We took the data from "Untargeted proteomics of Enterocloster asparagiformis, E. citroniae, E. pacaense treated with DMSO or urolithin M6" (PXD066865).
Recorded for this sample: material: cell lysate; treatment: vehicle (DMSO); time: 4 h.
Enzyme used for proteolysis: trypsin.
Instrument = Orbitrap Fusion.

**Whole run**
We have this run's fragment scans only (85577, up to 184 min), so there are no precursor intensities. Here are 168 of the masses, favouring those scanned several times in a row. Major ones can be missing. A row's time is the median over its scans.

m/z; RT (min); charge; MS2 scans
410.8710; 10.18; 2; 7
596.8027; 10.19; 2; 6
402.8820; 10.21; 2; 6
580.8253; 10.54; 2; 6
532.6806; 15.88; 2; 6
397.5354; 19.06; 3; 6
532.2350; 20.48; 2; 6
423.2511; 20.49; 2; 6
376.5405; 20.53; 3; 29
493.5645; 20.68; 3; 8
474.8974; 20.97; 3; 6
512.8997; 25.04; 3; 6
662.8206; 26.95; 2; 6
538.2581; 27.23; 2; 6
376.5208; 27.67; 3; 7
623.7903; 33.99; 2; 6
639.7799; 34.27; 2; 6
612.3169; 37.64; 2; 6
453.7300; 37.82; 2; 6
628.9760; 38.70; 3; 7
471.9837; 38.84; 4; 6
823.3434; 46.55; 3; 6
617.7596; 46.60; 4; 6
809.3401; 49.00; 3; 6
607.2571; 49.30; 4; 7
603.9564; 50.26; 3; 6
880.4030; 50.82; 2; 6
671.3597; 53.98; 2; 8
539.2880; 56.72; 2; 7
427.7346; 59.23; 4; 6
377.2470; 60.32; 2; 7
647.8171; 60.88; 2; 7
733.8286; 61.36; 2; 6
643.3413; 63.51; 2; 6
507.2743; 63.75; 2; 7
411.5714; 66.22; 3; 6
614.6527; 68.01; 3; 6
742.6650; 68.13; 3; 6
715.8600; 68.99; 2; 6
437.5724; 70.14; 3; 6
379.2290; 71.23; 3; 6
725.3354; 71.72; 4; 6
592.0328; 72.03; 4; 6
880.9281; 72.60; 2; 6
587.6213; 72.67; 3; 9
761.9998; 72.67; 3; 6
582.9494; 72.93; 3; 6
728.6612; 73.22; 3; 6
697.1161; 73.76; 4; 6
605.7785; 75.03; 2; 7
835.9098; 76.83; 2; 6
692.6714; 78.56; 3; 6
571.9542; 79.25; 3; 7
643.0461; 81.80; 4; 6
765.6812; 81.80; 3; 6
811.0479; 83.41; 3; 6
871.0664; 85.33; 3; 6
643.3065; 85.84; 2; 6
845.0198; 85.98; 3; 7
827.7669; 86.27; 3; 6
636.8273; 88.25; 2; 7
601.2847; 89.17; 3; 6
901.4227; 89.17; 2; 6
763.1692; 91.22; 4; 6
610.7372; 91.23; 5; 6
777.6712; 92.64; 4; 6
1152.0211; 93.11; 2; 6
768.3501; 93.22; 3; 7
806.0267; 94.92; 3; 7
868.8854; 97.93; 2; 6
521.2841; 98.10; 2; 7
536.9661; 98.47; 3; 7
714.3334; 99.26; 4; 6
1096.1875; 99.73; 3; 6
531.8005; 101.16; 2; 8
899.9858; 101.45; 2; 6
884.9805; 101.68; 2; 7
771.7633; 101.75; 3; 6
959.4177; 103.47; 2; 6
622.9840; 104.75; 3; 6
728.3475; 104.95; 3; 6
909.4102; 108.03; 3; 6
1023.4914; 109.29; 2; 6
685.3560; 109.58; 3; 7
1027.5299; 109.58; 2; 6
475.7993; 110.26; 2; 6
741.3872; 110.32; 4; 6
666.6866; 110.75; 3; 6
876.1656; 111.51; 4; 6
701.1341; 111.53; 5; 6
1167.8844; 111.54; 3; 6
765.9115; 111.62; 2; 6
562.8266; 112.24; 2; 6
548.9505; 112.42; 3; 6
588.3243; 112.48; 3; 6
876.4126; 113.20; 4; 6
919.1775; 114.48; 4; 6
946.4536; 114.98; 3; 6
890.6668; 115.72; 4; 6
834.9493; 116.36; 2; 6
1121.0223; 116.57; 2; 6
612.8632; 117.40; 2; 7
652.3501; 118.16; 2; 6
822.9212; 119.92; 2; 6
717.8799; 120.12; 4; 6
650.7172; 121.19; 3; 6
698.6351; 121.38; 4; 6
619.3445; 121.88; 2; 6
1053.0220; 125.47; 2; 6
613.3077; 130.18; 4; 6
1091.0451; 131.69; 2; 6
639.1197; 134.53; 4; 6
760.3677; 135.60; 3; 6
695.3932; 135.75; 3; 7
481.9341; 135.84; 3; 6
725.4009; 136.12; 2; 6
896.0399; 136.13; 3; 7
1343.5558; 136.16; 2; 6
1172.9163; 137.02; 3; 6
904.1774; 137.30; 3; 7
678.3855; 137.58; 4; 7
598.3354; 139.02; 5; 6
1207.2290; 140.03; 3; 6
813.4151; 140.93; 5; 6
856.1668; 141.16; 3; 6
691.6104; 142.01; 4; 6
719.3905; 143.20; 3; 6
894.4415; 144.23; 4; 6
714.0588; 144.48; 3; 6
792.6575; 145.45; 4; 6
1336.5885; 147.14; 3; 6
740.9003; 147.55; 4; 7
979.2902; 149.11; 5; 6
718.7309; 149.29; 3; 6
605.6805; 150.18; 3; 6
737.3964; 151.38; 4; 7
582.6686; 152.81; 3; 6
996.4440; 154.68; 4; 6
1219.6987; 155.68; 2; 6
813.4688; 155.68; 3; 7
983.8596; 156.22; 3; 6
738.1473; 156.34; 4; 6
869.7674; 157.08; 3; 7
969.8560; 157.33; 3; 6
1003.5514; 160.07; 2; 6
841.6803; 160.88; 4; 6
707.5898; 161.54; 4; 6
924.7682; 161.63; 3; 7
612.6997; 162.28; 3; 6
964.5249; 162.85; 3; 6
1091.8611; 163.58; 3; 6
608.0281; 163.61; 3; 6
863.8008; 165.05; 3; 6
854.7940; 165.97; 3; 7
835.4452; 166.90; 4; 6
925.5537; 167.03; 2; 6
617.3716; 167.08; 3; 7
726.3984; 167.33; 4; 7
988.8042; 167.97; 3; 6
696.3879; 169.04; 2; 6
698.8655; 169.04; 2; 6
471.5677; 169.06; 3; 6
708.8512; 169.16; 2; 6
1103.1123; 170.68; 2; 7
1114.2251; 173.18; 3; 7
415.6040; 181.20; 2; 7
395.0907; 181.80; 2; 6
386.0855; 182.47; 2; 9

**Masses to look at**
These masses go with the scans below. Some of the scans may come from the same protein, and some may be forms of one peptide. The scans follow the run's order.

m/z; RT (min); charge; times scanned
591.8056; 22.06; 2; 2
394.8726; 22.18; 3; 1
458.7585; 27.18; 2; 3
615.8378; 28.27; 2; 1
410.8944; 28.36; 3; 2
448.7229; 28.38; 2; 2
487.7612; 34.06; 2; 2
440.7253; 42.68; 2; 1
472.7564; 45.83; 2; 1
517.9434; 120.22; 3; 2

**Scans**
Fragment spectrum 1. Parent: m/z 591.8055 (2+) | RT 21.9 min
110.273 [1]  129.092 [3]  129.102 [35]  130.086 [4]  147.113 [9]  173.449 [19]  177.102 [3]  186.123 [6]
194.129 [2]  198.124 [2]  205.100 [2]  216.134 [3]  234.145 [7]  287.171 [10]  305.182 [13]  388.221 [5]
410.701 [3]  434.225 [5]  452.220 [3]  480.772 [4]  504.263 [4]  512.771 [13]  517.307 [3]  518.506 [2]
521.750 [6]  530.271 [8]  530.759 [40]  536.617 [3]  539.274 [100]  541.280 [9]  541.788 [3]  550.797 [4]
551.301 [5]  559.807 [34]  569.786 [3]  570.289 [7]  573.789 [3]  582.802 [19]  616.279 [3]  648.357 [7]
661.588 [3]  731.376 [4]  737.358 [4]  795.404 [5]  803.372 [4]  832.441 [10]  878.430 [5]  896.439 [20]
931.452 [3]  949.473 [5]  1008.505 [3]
Peptide call: TGKTM[Oxidation]TIEASK (confident)
Protein: DNA-binding protein HU-beta (ABID13_002182, A0A3E2V3P2, Enterocloster citroniae)
Peaks accounted for: y1-H2O at 129.102; y1-NH3 at 130.086; y1 at 147.113; y2-H2O at 216.134; y2 at 234.145; b3 at 287.171; y3 at 305.182; b4 at 388.221; y4 at 434.225; y9-CH4SO(2+) at 480.772; y9(2+) at 512.771; y10(2+) at 541.280; p-CH4SO(2+) at 559.807; p-H2O(2+) at 582.802; y6 at 648.357; b7-H2O at 731.376; y8-CH4SO at 832.441; b8 at 878.430; y8 at 896.439; b9-H2O at 931.452; b9 at 949.473

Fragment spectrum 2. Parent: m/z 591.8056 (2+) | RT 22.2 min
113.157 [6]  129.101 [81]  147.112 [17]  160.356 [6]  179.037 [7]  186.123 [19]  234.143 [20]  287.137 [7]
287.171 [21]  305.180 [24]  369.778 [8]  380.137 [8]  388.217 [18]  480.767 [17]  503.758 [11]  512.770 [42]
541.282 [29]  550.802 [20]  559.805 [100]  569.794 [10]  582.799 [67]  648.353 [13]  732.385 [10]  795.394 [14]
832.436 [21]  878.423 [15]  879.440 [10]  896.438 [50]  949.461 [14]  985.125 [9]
The same precursor as scan 1 and at about the same time. Shared peaks include that scan's b9, y1, y2, y3, y6, y8, y9(2+) and y10(2+).
Peptide call: TGKTM[Oxidation]TIEASK (confident)
Protein: DNA-binding protein HU-beta (ABID13_002182, A0A3E2V3P2, Enterocloster citroniae)
Peaks accounted for: y1-H2O at 129.101; y1 at 147.112; int GK at 186.123; y2 at 234.143; b3 at 287.171; y3 at 305.180; b4 at 388.217; y9-CH4SO(2+) at 480.767; y9-H2O(2+) at 503.758; y9(2+) at 512.770; y10(2+) at 541.282; p-CH4SO(2+) at 559.805; p-H2O(2+) at 582.799; y6 at 648.353; y7 at 795.394; y8-CH4SO at 832.436; b8 at 878.423; y8 at 896.438; b9 at 949.461

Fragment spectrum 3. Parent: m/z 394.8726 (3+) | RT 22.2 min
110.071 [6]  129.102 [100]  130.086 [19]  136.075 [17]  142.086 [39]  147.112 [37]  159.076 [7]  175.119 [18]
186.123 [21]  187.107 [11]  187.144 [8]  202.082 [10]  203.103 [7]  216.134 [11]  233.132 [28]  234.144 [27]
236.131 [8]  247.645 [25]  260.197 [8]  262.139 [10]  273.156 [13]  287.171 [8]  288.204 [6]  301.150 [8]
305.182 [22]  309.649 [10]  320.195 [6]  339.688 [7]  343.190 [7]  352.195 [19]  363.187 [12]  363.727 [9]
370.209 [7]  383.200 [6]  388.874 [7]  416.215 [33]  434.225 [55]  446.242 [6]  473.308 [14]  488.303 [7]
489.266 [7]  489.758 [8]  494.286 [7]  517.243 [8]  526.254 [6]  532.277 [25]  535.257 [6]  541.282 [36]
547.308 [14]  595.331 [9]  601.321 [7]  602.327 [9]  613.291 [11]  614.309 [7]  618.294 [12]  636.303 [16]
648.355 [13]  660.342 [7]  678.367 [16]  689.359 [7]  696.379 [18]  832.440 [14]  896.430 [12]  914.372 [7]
Same neutral mass as scan 1, at another charge and at about the same time. Recurring here: scan 1's b3, y1, y2, y3, y4, y6 and y10(2+).
Peptide call: TGKTM[Oxidation]TIEASK (confident)
Protein: DNA-binding protein HU-beta (ABID13_002182, A0A3E2V3P2, Enterocloster citroniae)
Peaks accounted for: y1-H2O at 129.102; y1-NH3 at 130.086; y1 at 147.112; b2 at 159.076; int GK at 186.123; y2-H2O at 216.134; y2 at 234.144; b3 at 287.171; y3 at 305.182; b6-H2O(2+) at 309.649; b4-H2O at 370.209; y4-H2O at 416.215; y4 at 434.225; b5-H2O at 517.243; y10-H2O(2+) at 532.277; b5 at 535.257; y10(2+) at 541.282; y5 at 547.308; b6-H2O at 618.294; b6 at 636.303; y6 at 648.355; y8-CH4SO at 832.440

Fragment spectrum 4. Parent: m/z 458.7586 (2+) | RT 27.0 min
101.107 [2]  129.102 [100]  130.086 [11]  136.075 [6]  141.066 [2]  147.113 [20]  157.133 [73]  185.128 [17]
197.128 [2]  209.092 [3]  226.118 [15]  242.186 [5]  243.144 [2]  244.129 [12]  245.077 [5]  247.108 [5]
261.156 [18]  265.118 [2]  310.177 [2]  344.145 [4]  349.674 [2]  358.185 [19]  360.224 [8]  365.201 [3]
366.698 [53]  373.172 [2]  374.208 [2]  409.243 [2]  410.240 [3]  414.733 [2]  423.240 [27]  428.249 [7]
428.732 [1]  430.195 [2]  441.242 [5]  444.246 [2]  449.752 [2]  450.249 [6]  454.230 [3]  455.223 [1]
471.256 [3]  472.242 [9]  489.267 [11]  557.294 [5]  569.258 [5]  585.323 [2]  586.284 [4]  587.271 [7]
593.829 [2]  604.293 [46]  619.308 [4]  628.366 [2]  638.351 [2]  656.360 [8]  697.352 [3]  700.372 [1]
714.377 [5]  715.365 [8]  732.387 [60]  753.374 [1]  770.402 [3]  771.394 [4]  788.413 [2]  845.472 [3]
Peptide call: ALKDEVNK (confident)
Protein: DNA-binding protein HU-beta (ABID13_002182, A0A3E2V3P2, Enterocloster citroniae)
Peaks accounted for: Imm-K at 101.107; y1-H2O at 129.102; y1-NH3 at 130.086; y1 at 147.113; a2 at 157.133; b2 at 185.128; int LK at 242.186; y2-H2O at 243.144; y2-NH3 at 244.129; int DE at 245.077; y2 at 261.156; int DEV at 344.145; y6-NH3(2+) at 358.185; y3 at 360.224; y6(2+) at 366.698; int KDE at 373.172; b4-H2O at 410.240; y7(2+) at 423.240; b4 at 428.249; p-H2O(2+) at 449.752; p-NH3(2+) at 450.249; y4-H2O at 471.256; y4-NH3 at 472.242; y4 at 489.267; b5 at 557.294; y5-H2O at 586.284; y5-NH3 at 587.271; y5 at 604.293; a6 at 628.366; b6-H2O at 638.351; b6 at 656.360; y6-H2O at 714.377; y6-NH3 at 715.365; y6 at 732.387; b7-NH3 at 753.374; b7 at 770.402; y7 at 845.472

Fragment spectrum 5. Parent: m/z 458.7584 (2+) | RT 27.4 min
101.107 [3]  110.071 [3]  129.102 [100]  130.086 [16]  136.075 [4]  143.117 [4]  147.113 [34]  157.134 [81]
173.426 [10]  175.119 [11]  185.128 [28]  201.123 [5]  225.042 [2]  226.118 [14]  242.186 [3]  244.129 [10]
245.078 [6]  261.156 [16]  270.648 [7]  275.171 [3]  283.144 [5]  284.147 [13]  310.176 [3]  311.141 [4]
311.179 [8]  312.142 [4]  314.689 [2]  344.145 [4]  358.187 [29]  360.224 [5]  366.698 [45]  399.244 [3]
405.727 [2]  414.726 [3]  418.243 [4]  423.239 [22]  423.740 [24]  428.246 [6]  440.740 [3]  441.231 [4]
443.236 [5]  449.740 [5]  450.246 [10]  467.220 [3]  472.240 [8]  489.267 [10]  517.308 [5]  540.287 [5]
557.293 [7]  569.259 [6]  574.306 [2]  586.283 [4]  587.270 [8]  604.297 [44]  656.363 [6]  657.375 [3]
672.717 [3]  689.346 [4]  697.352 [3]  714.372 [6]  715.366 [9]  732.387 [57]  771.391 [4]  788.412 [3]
Same precursor as scan 4 and at about the same time. Shared peaks include scan 4's y1, y2, y3, y4, y5, y6, y6(2+) and y7(2+).
Peptide call: ALKDEVNK (confident)
Protein: DNA-binding protein HU-beta (ABID13_002182, A0A3E2V3P2, Enterocloster citroniae)
Peaks accounted for: Imm-K at 101.107; y1-H2O at 129.102; y1-NH3 at 130.086; y1 at 147.113; a2 at 157.134; b2 at 185.128; int LK at 242.186; y2-NH3 at 244.129; int DE at 245.078; y2 at 261.156; int DEV at 344.145; y6-NH3(2+) at 358.187; y3 at 360.224; y6(2+) at 366.698; y7-NH3(2+) at 414.726; y7(2+) at 423.239; y7(2+) 13C at 423.740; b4 at 428.246; p-NH3(2+) at 450.246; y4-NH3 at 472.240; y4 at 489.267; b5 at 557.293; y5-H2O at 586.283; y5-NH3 at 587.270; y5 at 604.297; b6 at 656.363; y6-H2O at 714.372; y6-NH3 at 715.366; y6 at 732.387

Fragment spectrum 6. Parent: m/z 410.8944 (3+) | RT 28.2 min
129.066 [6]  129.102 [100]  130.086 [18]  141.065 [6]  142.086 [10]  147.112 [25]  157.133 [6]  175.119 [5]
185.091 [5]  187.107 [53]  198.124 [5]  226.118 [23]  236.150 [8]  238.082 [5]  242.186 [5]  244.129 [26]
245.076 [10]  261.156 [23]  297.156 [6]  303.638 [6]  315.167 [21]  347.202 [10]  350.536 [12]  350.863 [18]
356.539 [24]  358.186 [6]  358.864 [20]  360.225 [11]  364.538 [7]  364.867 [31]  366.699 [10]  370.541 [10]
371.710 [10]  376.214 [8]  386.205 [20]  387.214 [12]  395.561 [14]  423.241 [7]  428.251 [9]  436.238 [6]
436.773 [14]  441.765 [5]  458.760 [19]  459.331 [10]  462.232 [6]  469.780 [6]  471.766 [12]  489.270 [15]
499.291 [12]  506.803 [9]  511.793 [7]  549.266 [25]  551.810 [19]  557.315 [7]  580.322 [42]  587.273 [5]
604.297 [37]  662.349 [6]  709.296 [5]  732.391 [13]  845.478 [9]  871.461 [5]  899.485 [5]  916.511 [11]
Against scan 4, the neutral mass is about 314.16 Da heavier. Recurring here: scan 4's y2, y3, y4, y5, y6, y6(2+), y7 and y7(2+). Moved by the same mass: scan 4's b2 to 499.291 (b5 here), b5 to 871.461 (b8 here).
Peptide call: AGK[Carboxymethyl]ALKDEVNK (leaning)
Protein: DNA-binding protein HU-beta (ABID13_002182, A0A3E2V3P2, Enterocloster citroniae), if the peptide is right
Peaks accounted for: b2 at 129.066; y1-H2O at 129.102; y1-NH3 at 130.086; y1 at 147.112; b4-NH3(2+) at 185.091; int LK at 242.186; y2-NH3 at 244.129; int DE at 245.076; y2 at 261.156; b3-H2O at 297.156; b3 at 315.167; y6-NH3(2+) at 358.186; y3 at 360.225; y6(2+) at 366.699; b7(2+) at 371.710; b4 at 386.205; y10(3+) at 387.214; y7(2+) at 423.241; int GK[Carboxymethyl]AL at 428.251; y8(2+) at 458.760; y4 at 489.270; b5 at 499.291; y9(2+) at 551.810; y10(2+) at 580.322; y5-NH3 at 587.273; y5 at 604.297; y6 at 732.391; y7 at 845.478; b8 at 871.461; y8-NH3 at 899.485; y8 at 916.511

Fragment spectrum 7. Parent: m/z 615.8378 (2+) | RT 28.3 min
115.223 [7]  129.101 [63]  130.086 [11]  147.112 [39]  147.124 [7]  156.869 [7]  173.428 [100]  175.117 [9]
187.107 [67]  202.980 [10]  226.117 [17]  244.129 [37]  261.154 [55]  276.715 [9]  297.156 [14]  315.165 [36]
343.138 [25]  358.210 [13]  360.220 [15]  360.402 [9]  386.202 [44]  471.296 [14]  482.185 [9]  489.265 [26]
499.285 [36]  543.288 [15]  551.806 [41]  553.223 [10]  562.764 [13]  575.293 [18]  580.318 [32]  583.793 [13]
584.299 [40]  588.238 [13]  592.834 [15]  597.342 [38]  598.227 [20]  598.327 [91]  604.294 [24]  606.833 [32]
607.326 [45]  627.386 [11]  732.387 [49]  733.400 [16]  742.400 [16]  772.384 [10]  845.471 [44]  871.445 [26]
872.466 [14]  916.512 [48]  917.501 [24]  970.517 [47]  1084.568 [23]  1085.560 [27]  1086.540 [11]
Against scan 4, the neutral mass is about 314.16 Da heavier. Recurring here: that scan's y1, y2, y3, y4, y5, y6 and y7. Moved by the same mass: that scan's b2 to 499.285 (b5 here), b4 to 742.400 (b7 here), b5 to 871.445 (b8 here), b6 to 970.517 (b9 here), b7 to 1084.568 (b10 here).
Peptide call: AGK[Carboxymethyl]ALKDEVNK (leaning)
Protein: DNA-binding protein HU-beta (ABID13_002182, A0A3E2V3P2, Enterocloster citroniae), if the peptide is right
Peaks accounted for: y1-H2O at 129.101; y1-NH3 at 130.086; y1 at 147.112; y2-NH3 at 244.129; y2 at 261.154; b3-H2O at 297.156; b3 at 315.165; y3 at 360.220; b4 at 386.202; y4 at 489.265; b5 at 499.285; y9-NH3(2+) at 543.288; y9(2+) at 551.806; y10(2+) at 580.318; y5 at 604.294; p-H2O(2+) at 606.833; p-NH3(2+) at 607.326; b6 at 627.386; y6 at 732.387; b7 at 742.400; y7 at 845.471; b8 at 871.445; y8 at 916.512; b9 at 970.517; b10 at 1084.568

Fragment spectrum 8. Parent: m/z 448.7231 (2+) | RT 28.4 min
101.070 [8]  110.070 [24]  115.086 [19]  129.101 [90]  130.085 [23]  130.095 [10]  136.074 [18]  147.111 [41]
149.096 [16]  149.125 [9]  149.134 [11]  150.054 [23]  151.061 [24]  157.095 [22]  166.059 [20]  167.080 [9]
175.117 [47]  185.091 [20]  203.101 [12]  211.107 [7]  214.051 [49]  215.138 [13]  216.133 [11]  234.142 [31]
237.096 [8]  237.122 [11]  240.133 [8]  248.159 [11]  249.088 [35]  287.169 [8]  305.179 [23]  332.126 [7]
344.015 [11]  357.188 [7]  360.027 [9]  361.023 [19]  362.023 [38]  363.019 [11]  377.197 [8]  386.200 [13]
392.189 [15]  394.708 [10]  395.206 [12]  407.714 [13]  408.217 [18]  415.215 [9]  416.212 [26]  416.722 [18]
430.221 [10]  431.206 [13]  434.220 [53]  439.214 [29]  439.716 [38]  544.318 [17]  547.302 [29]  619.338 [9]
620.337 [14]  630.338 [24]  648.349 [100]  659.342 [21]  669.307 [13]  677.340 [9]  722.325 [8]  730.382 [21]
Against scan 3, this peptide measures about 286.16 Da lighter. Shared peaks include scan 3's y1, y2, y3, y4, y5 and y6. Moved by the same mass: scan 3's b5 to 249.088 (b2 here).
Peptide call: TM[Oxidation]TIEASK (confident)
Protein: DNA-binding protein HU-beta (ABID13_002182, A0A3E2V3P2, Enterocloster citroniae)
Peaks accounted for: y1-H2O at 129.101; y1-NH3 at 130.085; y1 at 147.111; b2-CH4SO at 185.091; y2-H2O at 216.133; y2 at 234.142; b2 at 249.088; y3-H2O at 287.169; y3 at 305.179; b3-H2O at 332.126; int TIEA at 415.215; y4-H2O at 416.212; p-CH4SO(2+) at 416.722; y4 at 434.220; p-H2O(2+) at 439.716; y5 at 547.302; y6-H2O at 630.338; y6 at 648.349

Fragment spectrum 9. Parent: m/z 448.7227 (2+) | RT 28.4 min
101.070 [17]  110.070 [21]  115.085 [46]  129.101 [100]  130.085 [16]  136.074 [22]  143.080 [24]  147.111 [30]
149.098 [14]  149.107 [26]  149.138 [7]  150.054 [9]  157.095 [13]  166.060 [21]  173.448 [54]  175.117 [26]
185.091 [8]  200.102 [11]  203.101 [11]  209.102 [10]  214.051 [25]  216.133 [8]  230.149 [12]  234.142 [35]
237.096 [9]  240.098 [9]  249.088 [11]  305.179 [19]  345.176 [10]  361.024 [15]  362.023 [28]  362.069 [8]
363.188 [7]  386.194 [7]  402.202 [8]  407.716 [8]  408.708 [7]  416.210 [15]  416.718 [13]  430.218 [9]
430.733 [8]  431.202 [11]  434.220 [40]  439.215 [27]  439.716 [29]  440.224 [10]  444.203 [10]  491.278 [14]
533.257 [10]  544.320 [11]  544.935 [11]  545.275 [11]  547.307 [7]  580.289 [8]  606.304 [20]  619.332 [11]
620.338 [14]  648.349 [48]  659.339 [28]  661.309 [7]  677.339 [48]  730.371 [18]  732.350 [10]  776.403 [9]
Same precursor as scan 8 and at about the same time. The peaks in common include scan 8's b2, y1, y2, y3, y4, y5 and y6.
Peptide call: TM[Oxidation]TIEASK (confident)
Protein: DNA-binding protein HU-beta (ABID13_002182, A0A3E2V3P2, Enterocloster citroniae)
Peaks accounted for: y1-H2O at 129.101; y1-NH3 at 130.085; y1 at 147.111; b2-CH4SO at 185.091; y4-NH3(2+) at 209.102; y2-H2O at 216.133; y2 at 234.142; b2 at 249.088; y3 at 305.179; y4-H2O at 416.210; p-CH4SO(2+) at 416.718; y4 at 434.220; p-H2O(2+) at 439.716; y5 at 547.307; y6 at 648.349
Apparently also in the isolation window: AAQQTKVDSSVADKESK (4+), giving b2 at 143.080; y4 at 491.278; y5 at 606.304; y6 at 677.339; y7 at 776.403

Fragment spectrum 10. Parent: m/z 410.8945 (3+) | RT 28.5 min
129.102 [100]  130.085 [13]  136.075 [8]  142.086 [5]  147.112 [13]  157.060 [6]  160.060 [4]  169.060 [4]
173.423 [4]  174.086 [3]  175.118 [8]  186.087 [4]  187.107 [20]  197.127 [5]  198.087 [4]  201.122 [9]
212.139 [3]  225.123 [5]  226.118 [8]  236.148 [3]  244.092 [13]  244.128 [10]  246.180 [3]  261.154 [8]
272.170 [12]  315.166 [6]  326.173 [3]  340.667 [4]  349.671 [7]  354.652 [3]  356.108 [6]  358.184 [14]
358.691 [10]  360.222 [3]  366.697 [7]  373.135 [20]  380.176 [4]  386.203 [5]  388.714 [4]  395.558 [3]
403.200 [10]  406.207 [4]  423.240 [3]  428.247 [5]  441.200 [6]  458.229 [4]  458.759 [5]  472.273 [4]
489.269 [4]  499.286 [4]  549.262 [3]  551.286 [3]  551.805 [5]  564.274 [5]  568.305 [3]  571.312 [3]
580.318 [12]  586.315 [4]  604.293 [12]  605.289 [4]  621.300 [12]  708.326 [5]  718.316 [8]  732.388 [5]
Compared with scan 4, this peptide measures about 314.16 Da heavier. The peaks in common include scan 4's y1, y2, y3, y4, y5, y6, y6(2+) and y7(2+). Moved by the same mass: scan 4's b2 to 499.286 (b5 here).
Peptide call: AGK[Carboxymethyl]ALKDEVNK (leaning)
Protein: DNA-binding protein HU-beta (ABID13_002182, A0A3E2V3P2, Enterocloster citroniae), if the peptide is right
Peaks accounted for: y1-H2O at 129.102; y1-NH3 at 130.085; y1 at 147.112; y2-NH3 at 244.128; y2 at 261.154; b3 at 315.166; y6-NH3(2+) at 358.184; y3 at 360.222; y6(2+) at 366.697; b4 at 386.203; y7(2+) at 423.240; int GK[Carboxymethyl]AL at 428.247; y8(2+) at 458.759; y4 at 489.269; b5 at 499.286; y9(2+) at 551.805; y10-H2O(2+) at 571.312; y10(2+) at 580.318; y5 at 604.293; y6 at 732.388

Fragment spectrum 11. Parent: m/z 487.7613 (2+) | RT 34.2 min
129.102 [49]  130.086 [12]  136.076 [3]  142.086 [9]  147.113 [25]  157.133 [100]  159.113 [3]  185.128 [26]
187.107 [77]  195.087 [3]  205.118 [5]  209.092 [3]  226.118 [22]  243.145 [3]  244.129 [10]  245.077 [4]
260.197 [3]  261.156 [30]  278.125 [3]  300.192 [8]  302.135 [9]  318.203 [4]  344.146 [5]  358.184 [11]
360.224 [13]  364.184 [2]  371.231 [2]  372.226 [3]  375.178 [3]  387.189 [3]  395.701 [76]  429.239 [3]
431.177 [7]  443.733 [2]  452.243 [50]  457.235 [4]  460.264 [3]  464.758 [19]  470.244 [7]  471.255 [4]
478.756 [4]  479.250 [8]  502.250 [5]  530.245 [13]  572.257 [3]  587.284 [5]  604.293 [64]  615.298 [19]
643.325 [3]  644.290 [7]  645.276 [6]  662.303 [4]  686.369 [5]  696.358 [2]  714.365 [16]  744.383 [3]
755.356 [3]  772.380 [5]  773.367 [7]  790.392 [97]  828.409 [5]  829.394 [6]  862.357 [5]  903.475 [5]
Relative to scan 4, this peptide measures about 58.01 Da heavier. Shared peaks include that scan's b2, y1, y2, y3 and y5. Shifted by that mass, divided by the ion's charge: scan 4's b5 to 615.298, b6 to 714.365, b7 to 828.409, y6 to 790.392, y6(2+) to 395.701.
Peptide call: ALK[Carboxymethyl]DEVNK (leaning)
Protein: DNA-binding protein HU-beta (ABID13_002182, A0A3E2V3P2, Enterocloster citroniae), if the peptide is right
Peaks accounted for: y1-H2O at 129.102; y1-NH3 at 130.086; y1 at 147.113; a2 at 157.133; b2 at 185.128; y2-H2O at 243.145; y2-NH3 at 244.129; int DE at 245.077; y2 at 261.156; int LK[Carboxymethyl] at 300.192; int K[Carboxymethyl]D at 302.135; int DEV at 344.146; y3 at 360.224; b3 at 371.231; y6-NH3(2+) at 387.189; y6(2+) at 395.701; int K[Carboxymethyl]DE at 431.177; y7-NH3(2+) at 443.733; y7(2+) at 452.243; y4-H2O at 471.255; p-H2O(2+) at 478.756; p-NH3(2+) at 479.250; int K[Carboxymethyl]DEV at 530.245; y5 at 604.293; b5 at 615.298; a6 at 686.369; b6-H2O at 696.358; b6 at 714.365; y6-H2O at 772.380; y6-NH3 at 773.367; y6 at 790.392; b7 at 828.409; y7 at 903.475

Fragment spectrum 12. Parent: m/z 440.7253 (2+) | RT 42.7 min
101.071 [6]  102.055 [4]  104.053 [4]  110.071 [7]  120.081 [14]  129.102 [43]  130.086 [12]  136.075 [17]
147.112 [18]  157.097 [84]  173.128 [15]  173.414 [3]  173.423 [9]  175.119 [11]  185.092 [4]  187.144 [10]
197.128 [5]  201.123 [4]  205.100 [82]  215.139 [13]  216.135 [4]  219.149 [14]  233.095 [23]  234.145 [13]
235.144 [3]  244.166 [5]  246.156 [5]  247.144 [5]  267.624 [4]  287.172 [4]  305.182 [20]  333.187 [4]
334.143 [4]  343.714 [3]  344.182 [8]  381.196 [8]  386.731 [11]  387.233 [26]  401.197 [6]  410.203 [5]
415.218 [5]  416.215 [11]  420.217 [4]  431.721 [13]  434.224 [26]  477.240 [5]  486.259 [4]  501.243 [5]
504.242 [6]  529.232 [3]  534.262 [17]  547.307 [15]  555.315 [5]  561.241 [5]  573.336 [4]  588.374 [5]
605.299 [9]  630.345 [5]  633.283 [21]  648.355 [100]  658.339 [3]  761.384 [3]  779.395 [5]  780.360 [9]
Against scan 9, the neutral mass is about 15.99 Da lighter. Recurring here: scan 9's y1, y2, y3, y4, y5 and y6. Moved by the same mass: that scan's b2 to 233.095.
Peptide call: TMTIEASK (confident)
Protein: DNA-binding protein HU-beta (ABID13_002182, A0A3E2V3P2, Enterocloster citroniae)
Peaks accounted for: Imm-E at 102.055; Imm-M at 104.053; y1-H2O at 129.102; y1-NH3 at 130.086; y1 at 147.112; int TI-CO at 187.144; int TI-H2O at 197.128; a2 at 205.100; int TI at 215.139; y2-H2O at 216.135; b2 at 233.095; y2 at 234.145; y3-H2O at 287.172; y3 at 305.182; b3 at 334.143; int TIE at 344.182; y7-H2O(2+) at 381.196; int TIEA at 415.218; y4-H2O at 416.215; p-H2O(2+) at 431.721; y4 at 434.224; y5 at 547.307; y6-H2O at 630.345; y6 at 648.355; y7-H2O at 761.384; y7 at 779.395

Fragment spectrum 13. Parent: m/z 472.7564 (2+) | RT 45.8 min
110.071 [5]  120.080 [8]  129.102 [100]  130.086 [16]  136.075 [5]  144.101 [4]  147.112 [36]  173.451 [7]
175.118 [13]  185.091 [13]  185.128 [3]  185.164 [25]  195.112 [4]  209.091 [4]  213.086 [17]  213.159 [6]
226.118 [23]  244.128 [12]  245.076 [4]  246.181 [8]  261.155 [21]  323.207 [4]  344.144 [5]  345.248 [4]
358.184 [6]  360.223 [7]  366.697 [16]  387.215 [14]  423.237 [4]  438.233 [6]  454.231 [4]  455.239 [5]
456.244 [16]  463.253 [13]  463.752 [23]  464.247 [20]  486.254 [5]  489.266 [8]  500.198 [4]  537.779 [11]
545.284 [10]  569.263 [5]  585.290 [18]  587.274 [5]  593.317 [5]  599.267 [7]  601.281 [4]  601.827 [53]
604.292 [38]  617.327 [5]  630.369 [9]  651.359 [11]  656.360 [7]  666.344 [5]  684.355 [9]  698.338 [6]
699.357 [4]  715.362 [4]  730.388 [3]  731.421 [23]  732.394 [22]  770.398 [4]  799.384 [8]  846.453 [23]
Relative to scan 4, the neutral mass is about 28.00 Da heavier. Recurring here: that scan's y1, y2, y3, y4, y5, y6, y6(2+) and y7(2+). Shifted by that mass: scan 4's b4 to 456.244, b5 to 585.290, b6 to 684.355.
Peptide call: [Formyl]-ALKDEVNK (fairly confident)
Protein: DNA-binding protein HU-beta (ABID13_002182, A0A3E2V3P2, Enterocloster citroniae)
Peaks accounted for: y1-H2O at 129.102; y1-NH3 at 130.086; y1 at 147.112; a2 at 185.128; b2-H2O at 195.112; y2-NH3 at 244.128; y2 at 261.155; b3-H2O at 323.207; int DEV at 344.144; y6-NH3(2+) at 358.184; y3 at 360.223; y6(2+) at 366.697; y7(2+) at 423.237; b4-H2O at 438.233; b4 at 456.244; p-H2O(2+) at 463.752; int LKDE at 486.254; y4 at 489.266; b5 at 585.290; y5 at 604.292; a6 at 656.360; b6-H2O at 666.344; b6 at 684.355; y6-NH3 at 715.362; y6 at 732.394

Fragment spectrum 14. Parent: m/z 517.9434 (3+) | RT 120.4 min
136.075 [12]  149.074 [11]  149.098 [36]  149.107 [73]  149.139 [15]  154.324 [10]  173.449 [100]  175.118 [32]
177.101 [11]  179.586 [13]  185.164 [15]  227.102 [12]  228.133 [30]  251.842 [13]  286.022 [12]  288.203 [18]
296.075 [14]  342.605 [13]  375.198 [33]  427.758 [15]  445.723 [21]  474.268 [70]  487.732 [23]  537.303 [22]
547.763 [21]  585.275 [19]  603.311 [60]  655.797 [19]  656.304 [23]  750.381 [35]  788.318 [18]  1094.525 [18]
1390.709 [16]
Peptide call: VQLVGFGTFEVAER (fairly confident)
Protein: DNA-binding protein HU-beta (ABID13_002182, A0A3E2V3P2, Enterocloster citroniae)
Peaks accounted for: y1 at 175.118; b2 at 228.133; y3 at 375.198; y8-H2O(2+) at 445.723; y4 at 474.268; y10-H2O(2+) at 547.763; y5 at 603.311; y6 at 750.381; y10-H2O at 1094.525

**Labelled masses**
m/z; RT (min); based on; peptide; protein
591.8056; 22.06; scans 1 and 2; TGKTM[Oxidation]TIEASK; DNA-binding protein HU-beta (A0A3E2V3P2)
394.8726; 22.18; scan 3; TGKTM[Oxidation]TIEASK; DNA-binding protein HU-beta (A0A3E2V3P2)
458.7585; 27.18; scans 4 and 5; ALKDEVNK; DNA-binding protein HU-beta (A0A3E2V3P2)
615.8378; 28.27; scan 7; AGK[Carboxymethyl]ALKDEVNK (uncertain); DNA-binding protein HU-beta (A0A3E2V3P2), if the peptide is right
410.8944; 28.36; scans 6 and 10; AGK[Carboxymethyl]ALKDEVNK (uncertain); DNA-binding protein HU-beta (A0A3E2V3P2), if the peptide is right
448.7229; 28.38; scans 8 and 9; TM[Oxidation]TIEASK; DNA-binding protein HU-beta (A0A3E2V3P2)
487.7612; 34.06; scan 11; ALK[Carboxymethyl]DEVNK (uncertain); DNA-binding protein HU-beta (A0A3E2V3P2), if the peptide is right
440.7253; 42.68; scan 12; TMTIEASK; DNA-binding protein HU-beta (A0A3E2V3P2)
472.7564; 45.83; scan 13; [Formyl]-ALKDEVNK; DNA-binding protein HU-beta (A0A3E2V3P2)
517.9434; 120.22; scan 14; VQLVGFGTFEVAER; DNA-binding protein HU-beta (A0A3E2V3P2)

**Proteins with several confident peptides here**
- Scans 1, 2, 3, 4, 5, 8, 9, 12, 13 and 14: 4 peptides of DNA-binding protein HU-beta (ABID13_002182, A0A3E2V3P2, Enterocloster citroniae). These scans cover residues 42-55, 65-75 and 84-91 of its 91 residues. Scans 6, 7, 10 and 11 may belong here too.